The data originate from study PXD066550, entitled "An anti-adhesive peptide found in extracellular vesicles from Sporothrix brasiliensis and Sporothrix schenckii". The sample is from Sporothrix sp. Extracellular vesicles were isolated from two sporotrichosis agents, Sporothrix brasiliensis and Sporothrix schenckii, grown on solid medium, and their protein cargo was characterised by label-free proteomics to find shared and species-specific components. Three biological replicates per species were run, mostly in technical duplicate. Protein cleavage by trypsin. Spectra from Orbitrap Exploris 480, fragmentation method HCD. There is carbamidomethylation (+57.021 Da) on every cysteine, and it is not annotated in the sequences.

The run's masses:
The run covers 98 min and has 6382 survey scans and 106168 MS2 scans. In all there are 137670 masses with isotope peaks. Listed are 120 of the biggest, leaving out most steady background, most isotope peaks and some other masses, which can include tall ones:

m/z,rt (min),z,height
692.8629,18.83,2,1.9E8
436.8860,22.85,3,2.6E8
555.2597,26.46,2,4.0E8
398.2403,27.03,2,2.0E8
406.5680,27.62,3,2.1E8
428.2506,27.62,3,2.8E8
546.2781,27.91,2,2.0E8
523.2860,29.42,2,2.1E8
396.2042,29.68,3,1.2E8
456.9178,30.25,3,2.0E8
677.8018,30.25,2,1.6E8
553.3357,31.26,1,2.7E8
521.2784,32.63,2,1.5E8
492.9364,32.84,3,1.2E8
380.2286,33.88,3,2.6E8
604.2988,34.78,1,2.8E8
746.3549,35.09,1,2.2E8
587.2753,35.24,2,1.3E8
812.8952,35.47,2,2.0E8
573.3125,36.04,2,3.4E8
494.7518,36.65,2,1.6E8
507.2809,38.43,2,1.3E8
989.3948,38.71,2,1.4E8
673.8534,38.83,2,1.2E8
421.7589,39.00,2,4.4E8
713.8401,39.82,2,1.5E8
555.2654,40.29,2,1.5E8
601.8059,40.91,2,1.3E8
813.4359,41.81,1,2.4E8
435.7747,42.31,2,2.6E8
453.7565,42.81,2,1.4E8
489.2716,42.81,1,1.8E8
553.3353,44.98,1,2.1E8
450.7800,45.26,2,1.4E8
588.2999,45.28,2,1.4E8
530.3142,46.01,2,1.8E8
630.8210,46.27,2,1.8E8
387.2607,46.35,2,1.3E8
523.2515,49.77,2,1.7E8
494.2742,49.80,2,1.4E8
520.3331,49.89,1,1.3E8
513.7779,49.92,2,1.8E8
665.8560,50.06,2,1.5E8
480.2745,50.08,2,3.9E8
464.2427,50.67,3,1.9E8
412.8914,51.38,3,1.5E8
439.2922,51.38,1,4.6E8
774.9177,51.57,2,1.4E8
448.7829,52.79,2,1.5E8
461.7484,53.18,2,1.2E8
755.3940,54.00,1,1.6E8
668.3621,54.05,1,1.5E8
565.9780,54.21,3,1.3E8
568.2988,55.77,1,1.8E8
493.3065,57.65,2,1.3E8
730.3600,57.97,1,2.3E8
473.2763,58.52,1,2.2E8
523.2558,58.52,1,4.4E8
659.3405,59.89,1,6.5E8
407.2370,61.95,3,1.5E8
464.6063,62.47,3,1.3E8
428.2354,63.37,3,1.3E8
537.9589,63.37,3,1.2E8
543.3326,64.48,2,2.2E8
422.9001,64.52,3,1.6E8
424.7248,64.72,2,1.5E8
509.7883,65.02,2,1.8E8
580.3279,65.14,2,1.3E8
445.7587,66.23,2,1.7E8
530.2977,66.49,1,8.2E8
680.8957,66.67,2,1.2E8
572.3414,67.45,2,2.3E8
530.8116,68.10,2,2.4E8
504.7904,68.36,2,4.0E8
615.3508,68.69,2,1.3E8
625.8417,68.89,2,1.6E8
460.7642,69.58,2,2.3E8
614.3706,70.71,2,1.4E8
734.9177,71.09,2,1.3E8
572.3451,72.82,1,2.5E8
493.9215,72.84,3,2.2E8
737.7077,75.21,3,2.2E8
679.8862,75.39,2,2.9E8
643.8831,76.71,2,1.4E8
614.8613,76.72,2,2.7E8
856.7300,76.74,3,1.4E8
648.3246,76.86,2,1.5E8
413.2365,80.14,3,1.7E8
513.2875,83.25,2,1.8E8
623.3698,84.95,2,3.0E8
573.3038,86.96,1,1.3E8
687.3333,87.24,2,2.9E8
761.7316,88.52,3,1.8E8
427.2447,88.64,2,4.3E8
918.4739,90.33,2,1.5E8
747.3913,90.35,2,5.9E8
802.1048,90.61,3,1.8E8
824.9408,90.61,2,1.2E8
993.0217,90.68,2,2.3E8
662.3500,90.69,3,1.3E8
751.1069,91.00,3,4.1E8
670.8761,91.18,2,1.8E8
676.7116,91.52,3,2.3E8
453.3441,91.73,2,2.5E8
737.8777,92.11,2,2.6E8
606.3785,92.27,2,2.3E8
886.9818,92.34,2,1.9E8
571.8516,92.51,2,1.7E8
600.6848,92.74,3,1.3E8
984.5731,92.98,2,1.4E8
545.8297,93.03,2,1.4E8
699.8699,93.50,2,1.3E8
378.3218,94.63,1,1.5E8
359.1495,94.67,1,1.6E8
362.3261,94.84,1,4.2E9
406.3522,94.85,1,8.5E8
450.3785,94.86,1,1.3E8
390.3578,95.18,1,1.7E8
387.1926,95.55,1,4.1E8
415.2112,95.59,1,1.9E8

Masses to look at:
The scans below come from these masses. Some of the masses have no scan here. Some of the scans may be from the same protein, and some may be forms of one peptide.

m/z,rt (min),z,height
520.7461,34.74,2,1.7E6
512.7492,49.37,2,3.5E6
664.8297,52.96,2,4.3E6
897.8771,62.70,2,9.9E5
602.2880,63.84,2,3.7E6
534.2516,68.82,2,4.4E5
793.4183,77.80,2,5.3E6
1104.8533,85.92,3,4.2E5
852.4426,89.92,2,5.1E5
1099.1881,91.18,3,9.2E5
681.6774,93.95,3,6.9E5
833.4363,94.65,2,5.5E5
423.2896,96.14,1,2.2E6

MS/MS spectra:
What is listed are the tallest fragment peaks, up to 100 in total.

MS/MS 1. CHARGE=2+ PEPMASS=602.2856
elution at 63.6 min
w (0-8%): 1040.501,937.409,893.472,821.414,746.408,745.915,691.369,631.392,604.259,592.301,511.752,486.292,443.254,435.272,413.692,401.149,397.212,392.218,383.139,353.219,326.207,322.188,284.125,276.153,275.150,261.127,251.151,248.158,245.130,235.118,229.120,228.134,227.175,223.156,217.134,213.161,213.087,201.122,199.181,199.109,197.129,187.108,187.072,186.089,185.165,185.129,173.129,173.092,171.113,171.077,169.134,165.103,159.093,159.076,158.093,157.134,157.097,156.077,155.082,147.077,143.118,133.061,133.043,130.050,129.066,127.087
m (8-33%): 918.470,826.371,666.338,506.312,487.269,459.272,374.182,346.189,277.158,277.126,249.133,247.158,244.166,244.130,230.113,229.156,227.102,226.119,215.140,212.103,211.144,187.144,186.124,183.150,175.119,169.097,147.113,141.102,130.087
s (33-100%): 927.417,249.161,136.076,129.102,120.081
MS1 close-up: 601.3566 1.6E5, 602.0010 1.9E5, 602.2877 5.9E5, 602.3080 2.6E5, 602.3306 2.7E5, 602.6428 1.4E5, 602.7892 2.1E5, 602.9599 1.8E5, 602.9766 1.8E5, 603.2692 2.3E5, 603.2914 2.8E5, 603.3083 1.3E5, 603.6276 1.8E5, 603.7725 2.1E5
Putative peptide: YLTCCAIFR
Assignment confidence: secure, 99%
Protein: Tubulin beta chain (TUB2, A0ABP0AV16, Sporothrix eucalyptigena)
Ion assignments:
* 120.081 = F immonium
* 133.043 = C(cam) immonium
* 136.076 = Y immonium
* 158.093 = y1-17
* 175.119 = y1
* 249.161 = a2
* 277.158 = b2
* 322.188 = y2
* 413.692 = y6(2+)
* 435.272 = y3
* 506.312 = y4
* 511.752 = y8-18(2+)
* 666.338 = y5
* 826.371 = y6
* 927.417 = y7
* 1040.501 = y8

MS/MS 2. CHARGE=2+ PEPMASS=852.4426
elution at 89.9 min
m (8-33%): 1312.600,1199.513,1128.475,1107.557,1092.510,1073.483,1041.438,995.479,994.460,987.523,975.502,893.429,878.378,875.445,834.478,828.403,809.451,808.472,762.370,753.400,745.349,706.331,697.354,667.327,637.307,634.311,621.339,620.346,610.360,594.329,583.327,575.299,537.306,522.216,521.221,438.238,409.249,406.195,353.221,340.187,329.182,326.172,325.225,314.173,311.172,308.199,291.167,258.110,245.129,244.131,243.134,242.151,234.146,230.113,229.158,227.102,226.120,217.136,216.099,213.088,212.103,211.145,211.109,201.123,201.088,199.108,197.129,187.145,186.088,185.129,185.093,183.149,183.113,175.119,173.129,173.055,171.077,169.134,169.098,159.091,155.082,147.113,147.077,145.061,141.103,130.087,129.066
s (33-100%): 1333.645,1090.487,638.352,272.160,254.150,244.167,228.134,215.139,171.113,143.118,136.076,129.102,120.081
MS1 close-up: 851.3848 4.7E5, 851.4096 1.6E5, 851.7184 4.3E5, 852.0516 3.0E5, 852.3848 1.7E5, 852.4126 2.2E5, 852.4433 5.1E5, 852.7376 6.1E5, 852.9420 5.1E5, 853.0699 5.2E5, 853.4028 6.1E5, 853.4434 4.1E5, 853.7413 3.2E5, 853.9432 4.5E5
Putative peptide: AVTVPELTQQMFDPK
Assignment confidence: secure, 99%
Protein: Tubulin beta chain (TUB2, A0ABP0AV16, Sporothrix eucalyptigena)
Ion assignments:
* 120.081 = F immonium
* 129.102 = y1-18
* 130.087 = y1-17
* 143.118 = a2
* 147.113 = y1
* 171.113 = b2
* 244.167 = y2
* 254.150 = b3-18
* 272.160 = b3
* 326.172 = int. VPE
* 340.187 = int. PEL
* 353.221 = b4-18
* 637.307 = y5
* 667.327 = y11(2+)
* 697.354 = int. PELTQQ
* 893.429 = y7
* 994.460 = y8
* 1107.557 = y9
* 1333.645 = y11
Likely co-fragmented peptide: LNTLMGQTQQELASYGDMHFSGK, 3+, precursor 852.74. Ions: b2 228.134, y3 291.167, b3 329.182, y4 438.238, y6 706.331, y8 878.378, y10 1128.475, y11 1199.513, y12 1312.600

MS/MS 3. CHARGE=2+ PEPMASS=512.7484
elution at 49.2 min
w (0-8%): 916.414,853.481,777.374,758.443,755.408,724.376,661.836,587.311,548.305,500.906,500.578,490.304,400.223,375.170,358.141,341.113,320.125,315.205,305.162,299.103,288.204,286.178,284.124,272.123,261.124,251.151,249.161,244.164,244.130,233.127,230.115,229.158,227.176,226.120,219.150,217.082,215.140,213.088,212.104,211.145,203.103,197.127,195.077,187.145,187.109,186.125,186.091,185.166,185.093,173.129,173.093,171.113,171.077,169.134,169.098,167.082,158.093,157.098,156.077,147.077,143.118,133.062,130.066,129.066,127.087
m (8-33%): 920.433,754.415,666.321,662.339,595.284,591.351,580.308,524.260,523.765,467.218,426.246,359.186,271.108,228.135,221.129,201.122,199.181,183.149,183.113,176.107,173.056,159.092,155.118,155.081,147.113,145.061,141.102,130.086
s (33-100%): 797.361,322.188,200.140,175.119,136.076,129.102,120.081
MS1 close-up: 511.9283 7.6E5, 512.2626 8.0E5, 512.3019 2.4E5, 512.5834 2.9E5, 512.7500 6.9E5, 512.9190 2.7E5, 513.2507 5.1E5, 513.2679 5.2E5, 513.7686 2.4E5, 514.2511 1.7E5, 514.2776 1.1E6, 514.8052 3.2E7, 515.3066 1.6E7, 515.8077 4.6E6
Putative peptide: NIMAASDFR
Assignment confidence: probable, 95%
Protein: Tubulin beta chain (TUB2, A0ABP0AV16, Sporothrix eucalyptigena)
Ion assignments:
* 120.081 = F immonium
* 158.093 = y1-17
* 175.119 = y1
* 200.140 = a2
* 212.104 = int. AAS-18
* 228.135 = b2
* 230.115 = int. AAS
* 305.162 = y2-17
* 322.188 = y2
* 595.284 = y5
* 666.321 = y6
* 797.361 = y7

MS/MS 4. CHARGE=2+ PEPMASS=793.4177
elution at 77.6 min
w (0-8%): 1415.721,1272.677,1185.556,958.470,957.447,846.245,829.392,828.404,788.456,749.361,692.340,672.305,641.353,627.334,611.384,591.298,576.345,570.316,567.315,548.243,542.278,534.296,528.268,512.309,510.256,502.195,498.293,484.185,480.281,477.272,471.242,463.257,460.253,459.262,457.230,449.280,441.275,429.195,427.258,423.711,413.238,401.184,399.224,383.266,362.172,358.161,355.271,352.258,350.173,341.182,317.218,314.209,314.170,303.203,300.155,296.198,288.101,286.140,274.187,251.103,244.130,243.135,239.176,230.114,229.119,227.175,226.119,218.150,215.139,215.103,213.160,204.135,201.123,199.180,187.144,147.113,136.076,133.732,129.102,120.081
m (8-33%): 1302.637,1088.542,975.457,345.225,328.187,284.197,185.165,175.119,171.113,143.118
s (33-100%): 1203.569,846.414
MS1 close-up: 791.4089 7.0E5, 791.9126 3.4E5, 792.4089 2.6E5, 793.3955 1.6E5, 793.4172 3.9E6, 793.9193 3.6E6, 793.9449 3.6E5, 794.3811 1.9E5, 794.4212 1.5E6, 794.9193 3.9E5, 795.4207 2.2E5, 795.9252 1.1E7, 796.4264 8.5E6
Putative peptide: AVLVDLEPGTMDAVR
Assignment confidence: secure, 99%
Protein: Tubulin beta chain (TUB2, A0ABP0AV16, Sporothrix eucalyptigena)
Ion assignments:
* 143.118 = a2
* 171.113 = b2
* 175.119 = y1
* 185.165 = int. VL-28
* 201.123 = int. DL-28
* 213.160 = int. VL
* 215.103 = int. VD
* 229.119 = int. DL
* 243.135 = int. LE
* 274.187 = y2
* 284.197 = b3
* 286.140 = int. DAV
* 328.187 = int. LVD
* 345.225 = y3
* 355.271 = a4
* 358.161 = int. DLE
* 383.266 = b4
* 423.711 = y8(2+)
* 427.258 = int. VLVD
* 441.275 = int. LVDL
* 457.230 = int. VDLE
* 460.253 = y4
* 480.281 = b5-18
* 498.293 = b5
* 502.195 = int. PGTMD
* 591.298 = y5
* 692.340 = y6
* 749.361 = y7
* 828.404 = y8-18
* 829.392 = y8-17
* 846.414 = y8
* 957.447 = y9-18
* 975.457 = y9
* 1088.542 = y10
* 1185.556 = y11-18
* 1203.569 = y11
* 1302.637 = y12
* 1415.721 = y13
Likely co-fragmented peptide: TIVENAGLEGSVIVGK, 2+, precursor 793.44. Ions: y1 147.113, y2 204.135, b2 215.139, y3 303.203, b3 314.209, y8 788.456, y13 1272.677

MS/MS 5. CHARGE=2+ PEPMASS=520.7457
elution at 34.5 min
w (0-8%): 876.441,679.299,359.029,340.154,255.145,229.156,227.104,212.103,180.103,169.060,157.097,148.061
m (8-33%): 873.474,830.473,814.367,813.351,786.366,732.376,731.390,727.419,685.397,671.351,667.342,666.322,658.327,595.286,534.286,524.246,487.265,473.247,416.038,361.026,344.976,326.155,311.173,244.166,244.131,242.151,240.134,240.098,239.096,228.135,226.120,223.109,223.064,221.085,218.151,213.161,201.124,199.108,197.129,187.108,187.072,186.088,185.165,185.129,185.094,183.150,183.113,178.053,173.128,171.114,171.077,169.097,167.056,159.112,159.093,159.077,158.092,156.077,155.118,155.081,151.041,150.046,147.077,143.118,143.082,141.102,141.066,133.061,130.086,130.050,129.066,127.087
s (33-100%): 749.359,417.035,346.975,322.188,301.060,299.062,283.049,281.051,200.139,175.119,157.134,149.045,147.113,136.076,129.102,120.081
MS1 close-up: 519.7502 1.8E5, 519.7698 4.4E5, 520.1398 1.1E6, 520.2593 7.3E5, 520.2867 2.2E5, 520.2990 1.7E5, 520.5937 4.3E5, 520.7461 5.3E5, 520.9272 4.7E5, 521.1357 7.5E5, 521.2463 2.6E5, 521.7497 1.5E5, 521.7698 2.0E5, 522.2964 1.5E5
Compared with scan 3, this peptide measures about 15.99 Da heavier. Shared peaks include that scan's b2, y1, y2, y5 and y6. Moved by the same mass: that scan's y7 to 813.351.
Putative peptide: NIM[Oxidation]AASDFR
Assignment confidence: secure, 99%
Protein: Tubulin beta chain (TUB2, A0ABP0AV16, Sporothrix eucalyptigena)
Ion assignments:
* 120.081 = F immonium
* 158.092 = y1-17
* 175.119 = y1
* 200.139 = a2
* 228.135 = b2
* 311.173 = b3-64
* 322.188 = y2
* 524.246 = y4
* 595.286 = y5
* 666.322 = y6
* 749.359 = y7-64
* 813.351 = y7

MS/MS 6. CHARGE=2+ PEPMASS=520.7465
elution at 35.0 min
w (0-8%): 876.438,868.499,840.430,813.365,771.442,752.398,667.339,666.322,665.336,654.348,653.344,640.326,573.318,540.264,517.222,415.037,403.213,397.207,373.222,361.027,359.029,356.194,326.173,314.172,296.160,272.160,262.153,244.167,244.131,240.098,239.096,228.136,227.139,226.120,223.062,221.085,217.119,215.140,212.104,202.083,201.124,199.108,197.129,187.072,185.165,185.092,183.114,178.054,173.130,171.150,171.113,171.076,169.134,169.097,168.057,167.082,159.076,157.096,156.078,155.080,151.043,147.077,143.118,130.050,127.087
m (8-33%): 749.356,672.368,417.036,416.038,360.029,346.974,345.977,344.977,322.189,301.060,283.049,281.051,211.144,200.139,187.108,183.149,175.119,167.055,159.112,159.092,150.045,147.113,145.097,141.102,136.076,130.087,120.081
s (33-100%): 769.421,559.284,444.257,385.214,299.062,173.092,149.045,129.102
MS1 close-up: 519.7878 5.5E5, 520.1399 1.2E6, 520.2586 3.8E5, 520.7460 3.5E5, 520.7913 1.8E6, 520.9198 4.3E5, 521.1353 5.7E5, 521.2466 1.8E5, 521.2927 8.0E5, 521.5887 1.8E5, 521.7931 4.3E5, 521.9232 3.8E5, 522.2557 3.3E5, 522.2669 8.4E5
Same precursor as scan 5. The peaks in common include that scan's b2, y1, y2, y6 and y7.
Putative peptide: NIM[Oxidation]AASDFR
Assignment confidence: probable, 90%
Protein: Tubulin beta chain (TUB2, A0ABP0AV16, Sporothrix eucalyptigena)
Ion assignments:
* 120.081 = F immonium
* 175.119 = y1
* 200.139 = a2
* 228.136 = b2
* 322.189 = y2
* 666.322 = y6
* 813.365 = y7

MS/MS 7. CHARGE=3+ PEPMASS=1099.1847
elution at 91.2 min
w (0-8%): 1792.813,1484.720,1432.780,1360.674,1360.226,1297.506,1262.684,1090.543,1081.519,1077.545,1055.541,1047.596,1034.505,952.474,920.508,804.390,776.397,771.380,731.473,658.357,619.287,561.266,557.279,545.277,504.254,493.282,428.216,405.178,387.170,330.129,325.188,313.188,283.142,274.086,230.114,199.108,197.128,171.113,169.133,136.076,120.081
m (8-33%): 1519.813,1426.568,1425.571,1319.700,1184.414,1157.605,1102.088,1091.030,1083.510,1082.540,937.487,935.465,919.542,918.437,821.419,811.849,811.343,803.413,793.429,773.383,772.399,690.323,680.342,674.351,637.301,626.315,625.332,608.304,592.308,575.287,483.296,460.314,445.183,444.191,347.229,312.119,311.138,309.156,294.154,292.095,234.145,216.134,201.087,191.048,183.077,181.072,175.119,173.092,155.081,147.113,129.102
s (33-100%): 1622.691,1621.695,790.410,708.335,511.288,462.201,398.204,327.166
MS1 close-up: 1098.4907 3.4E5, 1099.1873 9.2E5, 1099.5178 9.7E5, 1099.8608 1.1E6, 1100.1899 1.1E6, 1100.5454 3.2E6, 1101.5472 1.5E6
Putative peptide: EAESCDCLQGFQITHSLGGGTGAGMGTLLISK
Assignment confidence: probable, 90%
Protein: Tubulin beta chain (TUB2, A0ABP0AV16, Sporothrix eucalyptigena)
Ion assignments:
* 120.081 = F immonium
* 129.102 = y1-18
* 147.113 = y1
* 173.092 = a2
* 183.077 = b2-18
* 201.087 = b2
* 216.134 = y2-18
* 234.145 = y2
* 312.119 = b3-18
* 330.129 = b3
* 347.229 = y3
* 460.314 = y4
* 731.473 = y7
* 919.542 = y9
* 1047.596 = y11
* 1102.088 = y23(2+)
* 1157.605 = y24-17(2+)
* 1262.684 = y14
* 1319.700 = y15
* 1432.780 = y16
* 1519.813 = y17

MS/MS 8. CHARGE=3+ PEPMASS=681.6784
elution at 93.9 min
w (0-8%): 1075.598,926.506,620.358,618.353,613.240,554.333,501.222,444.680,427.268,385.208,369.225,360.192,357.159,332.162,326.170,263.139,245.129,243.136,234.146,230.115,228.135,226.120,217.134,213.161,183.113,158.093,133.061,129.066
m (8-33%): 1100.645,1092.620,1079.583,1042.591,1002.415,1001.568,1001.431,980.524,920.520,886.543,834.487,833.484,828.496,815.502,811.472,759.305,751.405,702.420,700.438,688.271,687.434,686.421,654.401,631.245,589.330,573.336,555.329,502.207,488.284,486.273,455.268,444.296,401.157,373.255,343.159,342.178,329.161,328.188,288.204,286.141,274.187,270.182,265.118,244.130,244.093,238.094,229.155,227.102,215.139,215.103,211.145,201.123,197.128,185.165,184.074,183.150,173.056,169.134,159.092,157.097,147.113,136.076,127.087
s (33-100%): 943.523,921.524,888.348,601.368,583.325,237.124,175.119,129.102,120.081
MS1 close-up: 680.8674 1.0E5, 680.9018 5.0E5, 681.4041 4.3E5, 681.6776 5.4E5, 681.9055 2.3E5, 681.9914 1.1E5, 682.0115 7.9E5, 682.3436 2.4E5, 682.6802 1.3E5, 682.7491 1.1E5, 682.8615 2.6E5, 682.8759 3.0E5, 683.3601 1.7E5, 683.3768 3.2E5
Putative peptide: [Carbamyl]-GHYTEGAELVDQVLDVVR
Assignment confidence: probable, 85%
Protein: Tubulin beta chain (TUB2, A0ABP0AV16, Sporothrix eucalyptigena)
Ion assignments:
* 136.076 = Y immonium
* 158.093 = y1-17
* 175.119 = y1
* 238.094 = b2
* 274.187 = y2
* 328.188 = int. LVD
* 373.255 = y3
* 401.157 = b3
* 444.680 = b8(2+)
* 488.284 = y4
* 501.222 = b9(2+)
* 502.207 = b4
* 601.368 = y5
* 613.240 = b5-18
* 631.245 = b5
* 688.271 = b6
* 700.438 = y6
* 759.305 = b7
* 811.472 = y7-17
* 828.496 = y7
* 888.348 = b8
* 926.506 = y8-17
* 943.523 = y8
* 1001.431 = b9
* 1042.591 = y9

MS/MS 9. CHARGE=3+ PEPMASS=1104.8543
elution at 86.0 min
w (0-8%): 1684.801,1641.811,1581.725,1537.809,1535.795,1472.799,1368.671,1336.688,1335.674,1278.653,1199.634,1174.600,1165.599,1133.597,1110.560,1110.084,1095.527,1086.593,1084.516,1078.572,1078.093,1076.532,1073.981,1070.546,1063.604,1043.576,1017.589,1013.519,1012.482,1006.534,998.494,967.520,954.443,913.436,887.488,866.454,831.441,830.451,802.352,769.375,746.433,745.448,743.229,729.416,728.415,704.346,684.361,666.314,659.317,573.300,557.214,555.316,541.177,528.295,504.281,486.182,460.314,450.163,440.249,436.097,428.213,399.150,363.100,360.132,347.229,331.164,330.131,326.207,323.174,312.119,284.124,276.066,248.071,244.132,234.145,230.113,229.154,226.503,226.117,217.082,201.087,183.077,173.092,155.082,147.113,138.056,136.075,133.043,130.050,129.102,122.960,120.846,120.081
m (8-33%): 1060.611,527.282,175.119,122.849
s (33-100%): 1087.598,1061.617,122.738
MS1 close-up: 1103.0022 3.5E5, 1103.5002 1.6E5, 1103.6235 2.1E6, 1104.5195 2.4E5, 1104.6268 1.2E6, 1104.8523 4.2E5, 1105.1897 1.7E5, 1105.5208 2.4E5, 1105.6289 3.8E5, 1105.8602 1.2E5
Putative peptide: EAESCDCLQGFQITHSLGGGTGAGM[Oxidation]GTLLISK at M+1
Assignment confidence: favoured, 70%
Other contenders: EAESCDCLQ[Deamidated]GFQITHSLGGGTGAGM[Oxidation]GTLLISK [outside chance, 15%]; EAESCDCLQGFQ[Deamidated]ITHSLGGGTGAGM[Oxidation]GTLLISK [outside chance, 5%]
The 1 Da shift has two readings: isotope or deamidation.
Protein: Tubulin beta chain (TUB2, A0ABP0AV16, Sporothrix eucalyptigena)
Ion assignments for the leading candidate:
* 120.081 = F immonium
* 129.102 = y1-18
* 133.043 = C(cam) immonium
* 147.113 = y1
* 173.092 = a2
* 183.077 = b2-18
* 201.087 = b2
* 234.145 = y2
* 312.119 = b3-18
* 330.131 = b3
* 347.229 = y3
* 399.150 = b4-18
* 460.314 = y4
* 1110.084 = y23(2+)
* 1165.599 = y24-17(2+)
* 1278.653 = y14
* 1335.674 = y15
* 1336.688 = y15 isotope
* 1535.795 = y17

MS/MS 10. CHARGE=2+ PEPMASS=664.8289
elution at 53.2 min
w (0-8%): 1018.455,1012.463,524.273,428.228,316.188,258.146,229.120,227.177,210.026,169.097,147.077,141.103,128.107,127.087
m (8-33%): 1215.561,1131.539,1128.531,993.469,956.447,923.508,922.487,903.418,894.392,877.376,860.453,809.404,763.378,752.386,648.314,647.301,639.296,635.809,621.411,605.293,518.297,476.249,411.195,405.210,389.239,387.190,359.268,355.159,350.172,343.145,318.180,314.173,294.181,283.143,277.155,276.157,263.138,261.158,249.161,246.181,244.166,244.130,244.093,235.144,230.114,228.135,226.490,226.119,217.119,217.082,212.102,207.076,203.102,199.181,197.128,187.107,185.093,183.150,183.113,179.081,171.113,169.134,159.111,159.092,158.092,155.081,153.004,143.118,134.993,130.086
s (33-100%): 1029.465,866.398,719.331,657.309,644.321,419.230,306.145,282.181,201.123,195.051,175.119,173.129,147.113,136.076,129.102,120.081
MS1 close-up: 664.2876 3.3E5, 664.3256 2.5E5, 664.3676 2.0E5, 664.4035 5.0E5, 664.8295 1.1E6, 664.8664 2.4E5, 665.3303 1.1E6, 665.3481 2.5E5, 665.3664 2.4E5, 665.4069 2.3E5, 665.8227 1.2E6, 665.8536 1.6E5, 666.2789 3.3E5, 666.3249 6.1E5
Putative peptide: LSVYFNEASGNK
Assignment confidence: secure, 99%
Protein: Tubulin beta chain (TUB2, A0ABP0AV16, Sporothrix eucalyptigena)
Ion assignments:
* 120.081 = F immonium
* 129.102 = y1-18
* 130.086 = y1-17
* 136.076 = Y immonium
* 147.113 = y1
* 173.129 = a2
* 183.113 = b2-18
* 201.123 = b2
* 244.130 = y2-17
* 261.158 = y2
* 282.181 = b3-18
* 318.180 = y3
* 350.172 = int. SVY
* 405.210 = y4
* 476.249 = y5
* 605.293 = y6
* 719.331 = y7
* 866.398 = y8
* 993.469 = b9-18
* 1029.465 = y9
* 1128.531 = y10
* 1215.561 = y11

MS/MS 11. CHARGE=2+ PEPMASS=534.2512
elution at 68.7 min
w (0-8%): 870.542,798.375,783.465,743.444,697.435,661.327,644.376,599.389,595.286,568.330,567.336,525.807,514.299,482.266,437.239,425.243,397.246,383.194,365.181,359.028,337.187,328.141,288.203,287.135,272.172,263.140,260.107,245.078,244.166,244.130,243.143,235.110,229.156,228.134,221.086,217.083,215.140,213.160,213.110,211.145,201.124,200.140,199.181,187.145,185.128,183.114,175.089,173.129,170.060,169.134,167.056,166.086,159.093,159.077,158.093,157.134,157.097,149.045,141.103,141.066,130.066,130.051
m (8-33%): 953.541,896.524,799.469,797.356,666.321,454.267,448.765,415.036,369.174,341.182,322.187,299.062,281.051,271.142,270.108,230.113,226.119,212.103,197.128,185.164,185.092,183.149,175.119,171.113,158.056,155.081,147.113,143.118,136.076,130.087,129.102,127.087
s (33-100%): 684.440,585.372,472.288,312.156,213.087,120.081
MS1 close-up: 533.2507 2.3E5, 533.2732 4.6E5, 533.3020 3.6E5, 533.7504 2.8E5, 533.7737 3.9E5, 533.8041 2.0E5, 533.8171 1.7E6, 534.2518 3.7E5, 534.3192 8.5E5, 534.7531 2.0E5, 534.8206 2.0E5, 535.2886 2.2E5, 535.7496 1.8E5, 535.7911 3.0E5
Relative to scan 3, this peptide measures about 43.01 Da heavier. Recurring here: scan 3's y1, y2, y5, y6 and y7. Moved by the same mass: scan 3's b2 to 271.142.
Putative peptide: [Carbamyl]-NIMAASDFR
Assignment confidence: probable, 85%
Protein: Tubulin beta chain (TUB2, A0ABP0AV16, Sporothrix eucalyptigena)
Ion assignments:
* 120.081 = F immonium
* 158.056 = b1
* 158.093 = y1-17
* 175.119 = y1
* 243.143 = a2
* 271.142 = b2
* 322.187 = y2
* 595.286 = y5
* 666.321 = y6
* 797.356 = y7

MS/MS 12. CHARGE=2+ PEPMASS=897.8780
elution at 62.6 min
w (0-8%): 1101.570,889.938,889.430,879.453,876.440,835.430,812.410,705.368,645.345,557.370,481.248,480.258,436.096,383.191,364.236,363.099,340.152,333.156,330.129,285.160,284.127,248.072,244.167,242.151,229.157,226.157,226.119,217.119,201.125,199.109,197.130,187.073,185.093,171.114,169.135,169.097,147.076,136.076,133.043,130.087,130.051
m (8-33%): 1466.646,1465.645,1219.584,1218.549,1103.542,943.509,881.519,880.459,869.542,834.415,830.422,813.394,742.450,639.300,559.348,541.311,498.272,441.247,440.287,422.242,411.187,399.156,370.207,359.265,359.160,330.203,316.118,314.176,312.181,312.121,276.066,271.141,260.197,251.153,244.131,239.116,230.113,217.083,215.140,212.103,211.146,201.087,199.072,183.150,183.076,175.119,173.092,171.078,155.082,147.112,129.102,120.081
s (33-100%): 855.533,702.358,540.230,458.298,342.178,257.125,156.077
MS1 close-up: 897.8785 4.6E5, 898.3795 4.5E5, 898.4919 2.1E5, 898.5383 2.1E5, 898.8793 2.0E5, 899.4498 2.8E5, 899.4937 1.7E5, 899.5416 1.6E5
Putative peptide: EAESCDCLQGFQITH
Assignment confidence: secure, 99%
Protein: Tubulin beta chain (TUB2, A0ABP0AV16, Sporothrix eucalyptigena)
Ion assignments:
* 120.081 = F immonium
* 133.043 = C(cam) immonium
* 156.077 = y1
* 173.092 = a2
* 183.076 = b2-18
* 201.087 = b2
* 239.116 = y2-18
* 257.125 = y2
* 312.121 = b3-18
* 330.129 = b3
* 333.156 = int. QGF
* 363.099 = int. SCD
* 370.207 = y3
* 399.156 = b4-18
* 436.096 = int. CDC
* 480.258 = y4-18
* 481.248 = y4-17
* 498.272 = y4
* 645.345 = y5
* 702.358 = y6
* 812.410 = y7-18
* 813.394 = y7-17
* 830.422 = y7
* 943.509 = y8
* 1103.542 = y9
* 1218.549 = y10
* 1465.645 = y12
* 1466.646 = y12 isotope

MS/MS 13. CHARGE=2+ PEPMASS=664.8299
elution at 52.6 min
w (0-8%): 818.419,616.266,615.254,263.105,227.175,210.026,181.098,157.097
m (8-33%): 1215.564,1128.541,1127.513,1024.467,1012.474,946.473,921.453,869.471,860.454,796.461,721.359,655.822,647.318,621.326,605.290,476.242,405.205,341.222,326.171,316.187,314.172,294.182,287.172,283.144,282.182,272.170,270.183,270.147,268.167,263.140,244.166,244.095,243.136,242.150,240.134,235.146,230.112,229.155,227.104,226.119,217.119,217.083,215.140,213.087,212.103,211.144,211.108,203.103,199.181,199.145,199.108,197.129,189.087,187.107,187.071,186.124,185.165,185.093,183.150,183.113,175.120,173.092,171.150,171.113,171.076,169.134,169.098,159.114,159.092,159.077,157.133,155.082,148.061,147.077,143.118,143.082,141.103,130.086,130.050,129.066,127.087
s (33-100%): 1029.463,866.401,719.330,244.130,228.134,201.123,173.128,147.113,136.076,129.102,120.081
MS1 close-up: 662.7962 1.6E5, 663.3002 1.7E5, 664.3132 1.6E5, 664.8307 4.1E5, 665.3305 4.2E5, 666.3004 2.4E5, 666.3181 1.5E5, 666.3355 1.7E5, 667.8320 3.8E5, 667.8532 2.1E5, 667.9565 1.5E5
Same precursor as scan 10. The peaks in common include scan 10's y4, y5, y6, y7, y8, y9, y10 and y11.
Putative peptide: LSVYFNEASGNK
Assignment confidence: secure, 99%
Protein: Tubulin beta chain (TUB2, A0ABP0AV16, Sporothrix eucalyptigena)
Ion assignments:
* 120.081 = F immonium
* 129.102 = y1-18
* 130.086 = y1-17
* 136.076 = Y immonium
* 147.113 = y1
* 173.128 = a2
* 183.113 = b2-18
* 201.123 = b2
* 244.130 = y2-17
* 282.182 = b3-18
* 405.205 = y4
* 476.242 = y5
* 605.290 = y6
* 655.822 = p-18(2+)
* 719.330 = y7
* 866.401 = y8
* 1029.463 = y9
* 1128.541 = y10
* 1215.564 = y11

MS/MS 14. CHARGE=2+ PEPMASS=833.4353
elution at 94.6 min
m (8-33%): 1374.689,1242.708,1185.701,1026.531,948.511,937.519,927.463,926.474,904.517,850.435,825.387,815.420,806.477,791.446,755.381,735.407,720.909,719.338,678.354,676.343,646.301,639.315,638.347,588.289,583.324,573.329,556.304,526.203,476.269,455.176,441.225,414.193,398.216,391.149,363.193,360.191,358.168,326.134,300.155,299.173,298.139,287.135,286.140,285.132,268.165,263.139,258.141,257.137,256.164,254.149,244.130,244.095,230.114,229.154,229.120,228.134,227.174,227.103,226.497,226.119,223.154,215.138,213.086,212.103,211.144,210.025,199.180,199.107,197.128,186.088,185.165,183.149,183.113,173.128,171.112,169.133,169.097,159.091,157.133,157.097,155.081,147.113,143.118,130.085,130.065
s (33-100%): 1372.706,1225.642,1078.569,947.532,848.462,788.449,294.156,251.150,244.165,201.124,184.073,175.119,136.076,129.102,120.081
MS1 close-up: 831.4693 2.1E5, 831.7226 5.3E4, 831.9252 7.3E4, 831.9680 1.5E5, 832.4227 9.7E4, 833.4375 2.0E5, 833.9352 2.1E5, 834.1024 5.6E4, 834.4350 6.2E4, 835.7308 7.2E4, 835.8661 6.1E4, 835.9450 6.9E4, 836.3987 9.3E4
Putative peptide: [Carbamyl]-LHFFMVGFAPLTSR
Assignment confidence: probable, 90%
Protein: Tubulin beta chain (TUB2, A0ABP0AV16, Sporothrix eucalyptigena)
Ion assignments:
* 120.081 = F immonium
* 129.102 = a1
* 157.097 = b1
* 175.119 = y1
* 294.156 = b2
* 363.193 = y3
* 441.225 = b3
* 556.304 = y5-17
* 573.329 = y5
* 588.289 = b4
* 678.354 = y12-17(2+)
* 719.338 = b5
* 755.381 = y13(2+)
* 791.446 = y7
* 848.462 = y8
* 947.532 = y9
* 1078.569 = y10
* 1225.642 = y11
* 1372.706 = y12

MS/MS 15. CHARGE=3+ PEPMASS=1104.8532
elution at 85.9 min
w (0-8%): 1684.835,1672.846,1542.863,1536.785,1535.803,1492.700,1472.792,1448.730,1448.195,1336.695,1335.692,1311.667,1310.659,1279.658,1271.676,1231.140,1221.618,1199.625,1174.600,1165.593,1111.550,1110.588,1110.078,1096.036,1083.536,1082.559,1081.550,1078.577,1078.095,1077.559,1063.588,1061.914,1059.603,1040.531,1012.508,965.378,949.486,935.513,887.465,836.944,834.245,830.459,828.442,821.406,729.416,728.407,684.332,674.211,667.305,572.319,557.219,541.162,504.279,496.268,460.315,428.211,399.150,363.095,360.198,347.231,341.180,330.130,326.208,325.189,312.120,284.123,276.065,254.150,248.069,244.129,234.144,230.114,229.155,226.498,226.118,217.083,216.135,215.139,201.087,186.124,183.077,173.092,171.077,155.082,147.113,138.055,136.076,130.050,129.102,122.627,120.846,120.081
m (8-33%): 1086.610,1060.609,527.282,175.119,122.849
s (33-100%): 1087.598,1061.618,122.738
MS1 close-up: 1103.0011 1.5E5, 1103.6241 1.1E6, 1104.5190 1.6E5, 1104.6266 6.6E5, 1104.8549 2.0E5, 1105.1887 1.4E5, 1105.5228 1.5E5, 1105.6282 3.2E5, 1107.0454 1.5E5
Putative peptide: EAESCDCLQGFQITHSLGGGTGAGM[Oxidation]GTLLISK at M+1
Assignment confidence: probable, 90%
Protein: Tubulin beta chain (TUB2, A0ABP0AV16, Sporothrix eucalyptigena)
Ion assignments:
* 120.081 = F immonium
* 129.102 = y1-18
* 147.113 = y1
* 173.092 = a2
* 183.077 = b2-18
* 201.087 = b2
* 216.135 = y2-18
* 234.144 = y2
* 312.120 = b3-18
* 330.130 = b3
* 347.231 = y3
* 399.150 = b4-18
* 460.315 = y4
* 674.211 = b6-18
* 834.245 = b7-18
* 836.944 = y18(2+)
* 887.465 = y19(2+)
* 935.513 = y9
* 1063.588 = y11
* 1081.550 = y22(2+)
* 1110.078 = y23(2+)
* 1110.588 = y23(2+) isotope
* 1165.593 = y24-17(2+)
* 1310.659 = y26(2+)
* 1335.692 = y15
* 1336.695 = y15 isotope
* 1448.195 = y28(2+)
* 1535.803 = y17
* 1672.846 = y18

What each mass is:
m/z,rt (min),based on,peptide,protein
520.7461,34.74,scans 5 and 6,NIM[Oxidation]AASDFR,TUB2
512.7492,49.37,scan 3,NIMAASDFR,TUB2
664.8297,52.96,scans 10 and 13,LSVYFNEASGNK,TUB2
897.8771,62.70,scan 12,EAESCDCLQGFQITH,TUB2
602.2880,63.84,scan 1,YLTCCAIFR,TUB2
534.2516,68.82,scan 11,[Carbamyl]-NIMAASDFR,TUB2
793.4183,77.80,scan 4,AVLVDLEPGTMDAVR,TUB2
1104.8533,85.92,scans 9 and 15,EAESCDCLQGFQITHSLGGGTGAGM[Oxidation]GTLLISK at M+1,TUB2
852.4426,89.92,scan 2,AVTVPELTQQMFDPK,TUB2
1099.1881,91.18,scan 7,EAESCDCLQGFQITHSLGGGTGAGMGTLLISK,TUB2
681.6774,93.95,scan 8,[Carbamyl]-GHYTEGAELVDQVLDVVR,TUB2
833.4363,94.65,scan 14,[Carbamyl]-LHFFMVGFAPLTSR,TUB2
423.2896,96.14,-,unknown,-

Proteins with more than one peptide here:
- Scans 1, 2, 3, 4, 5, 6, 7, 8, 9, 10, 11, 12, 13, 14 and 15: 9 peptides of Tubulin beta chain (TUB2, A0ABP0AV16, Sporothrix eucalyptigena). These scans cover residues 47-58, 63-77, 104-121, 123-154, 263-276, 283-306 and 310-318 of its 448 residues.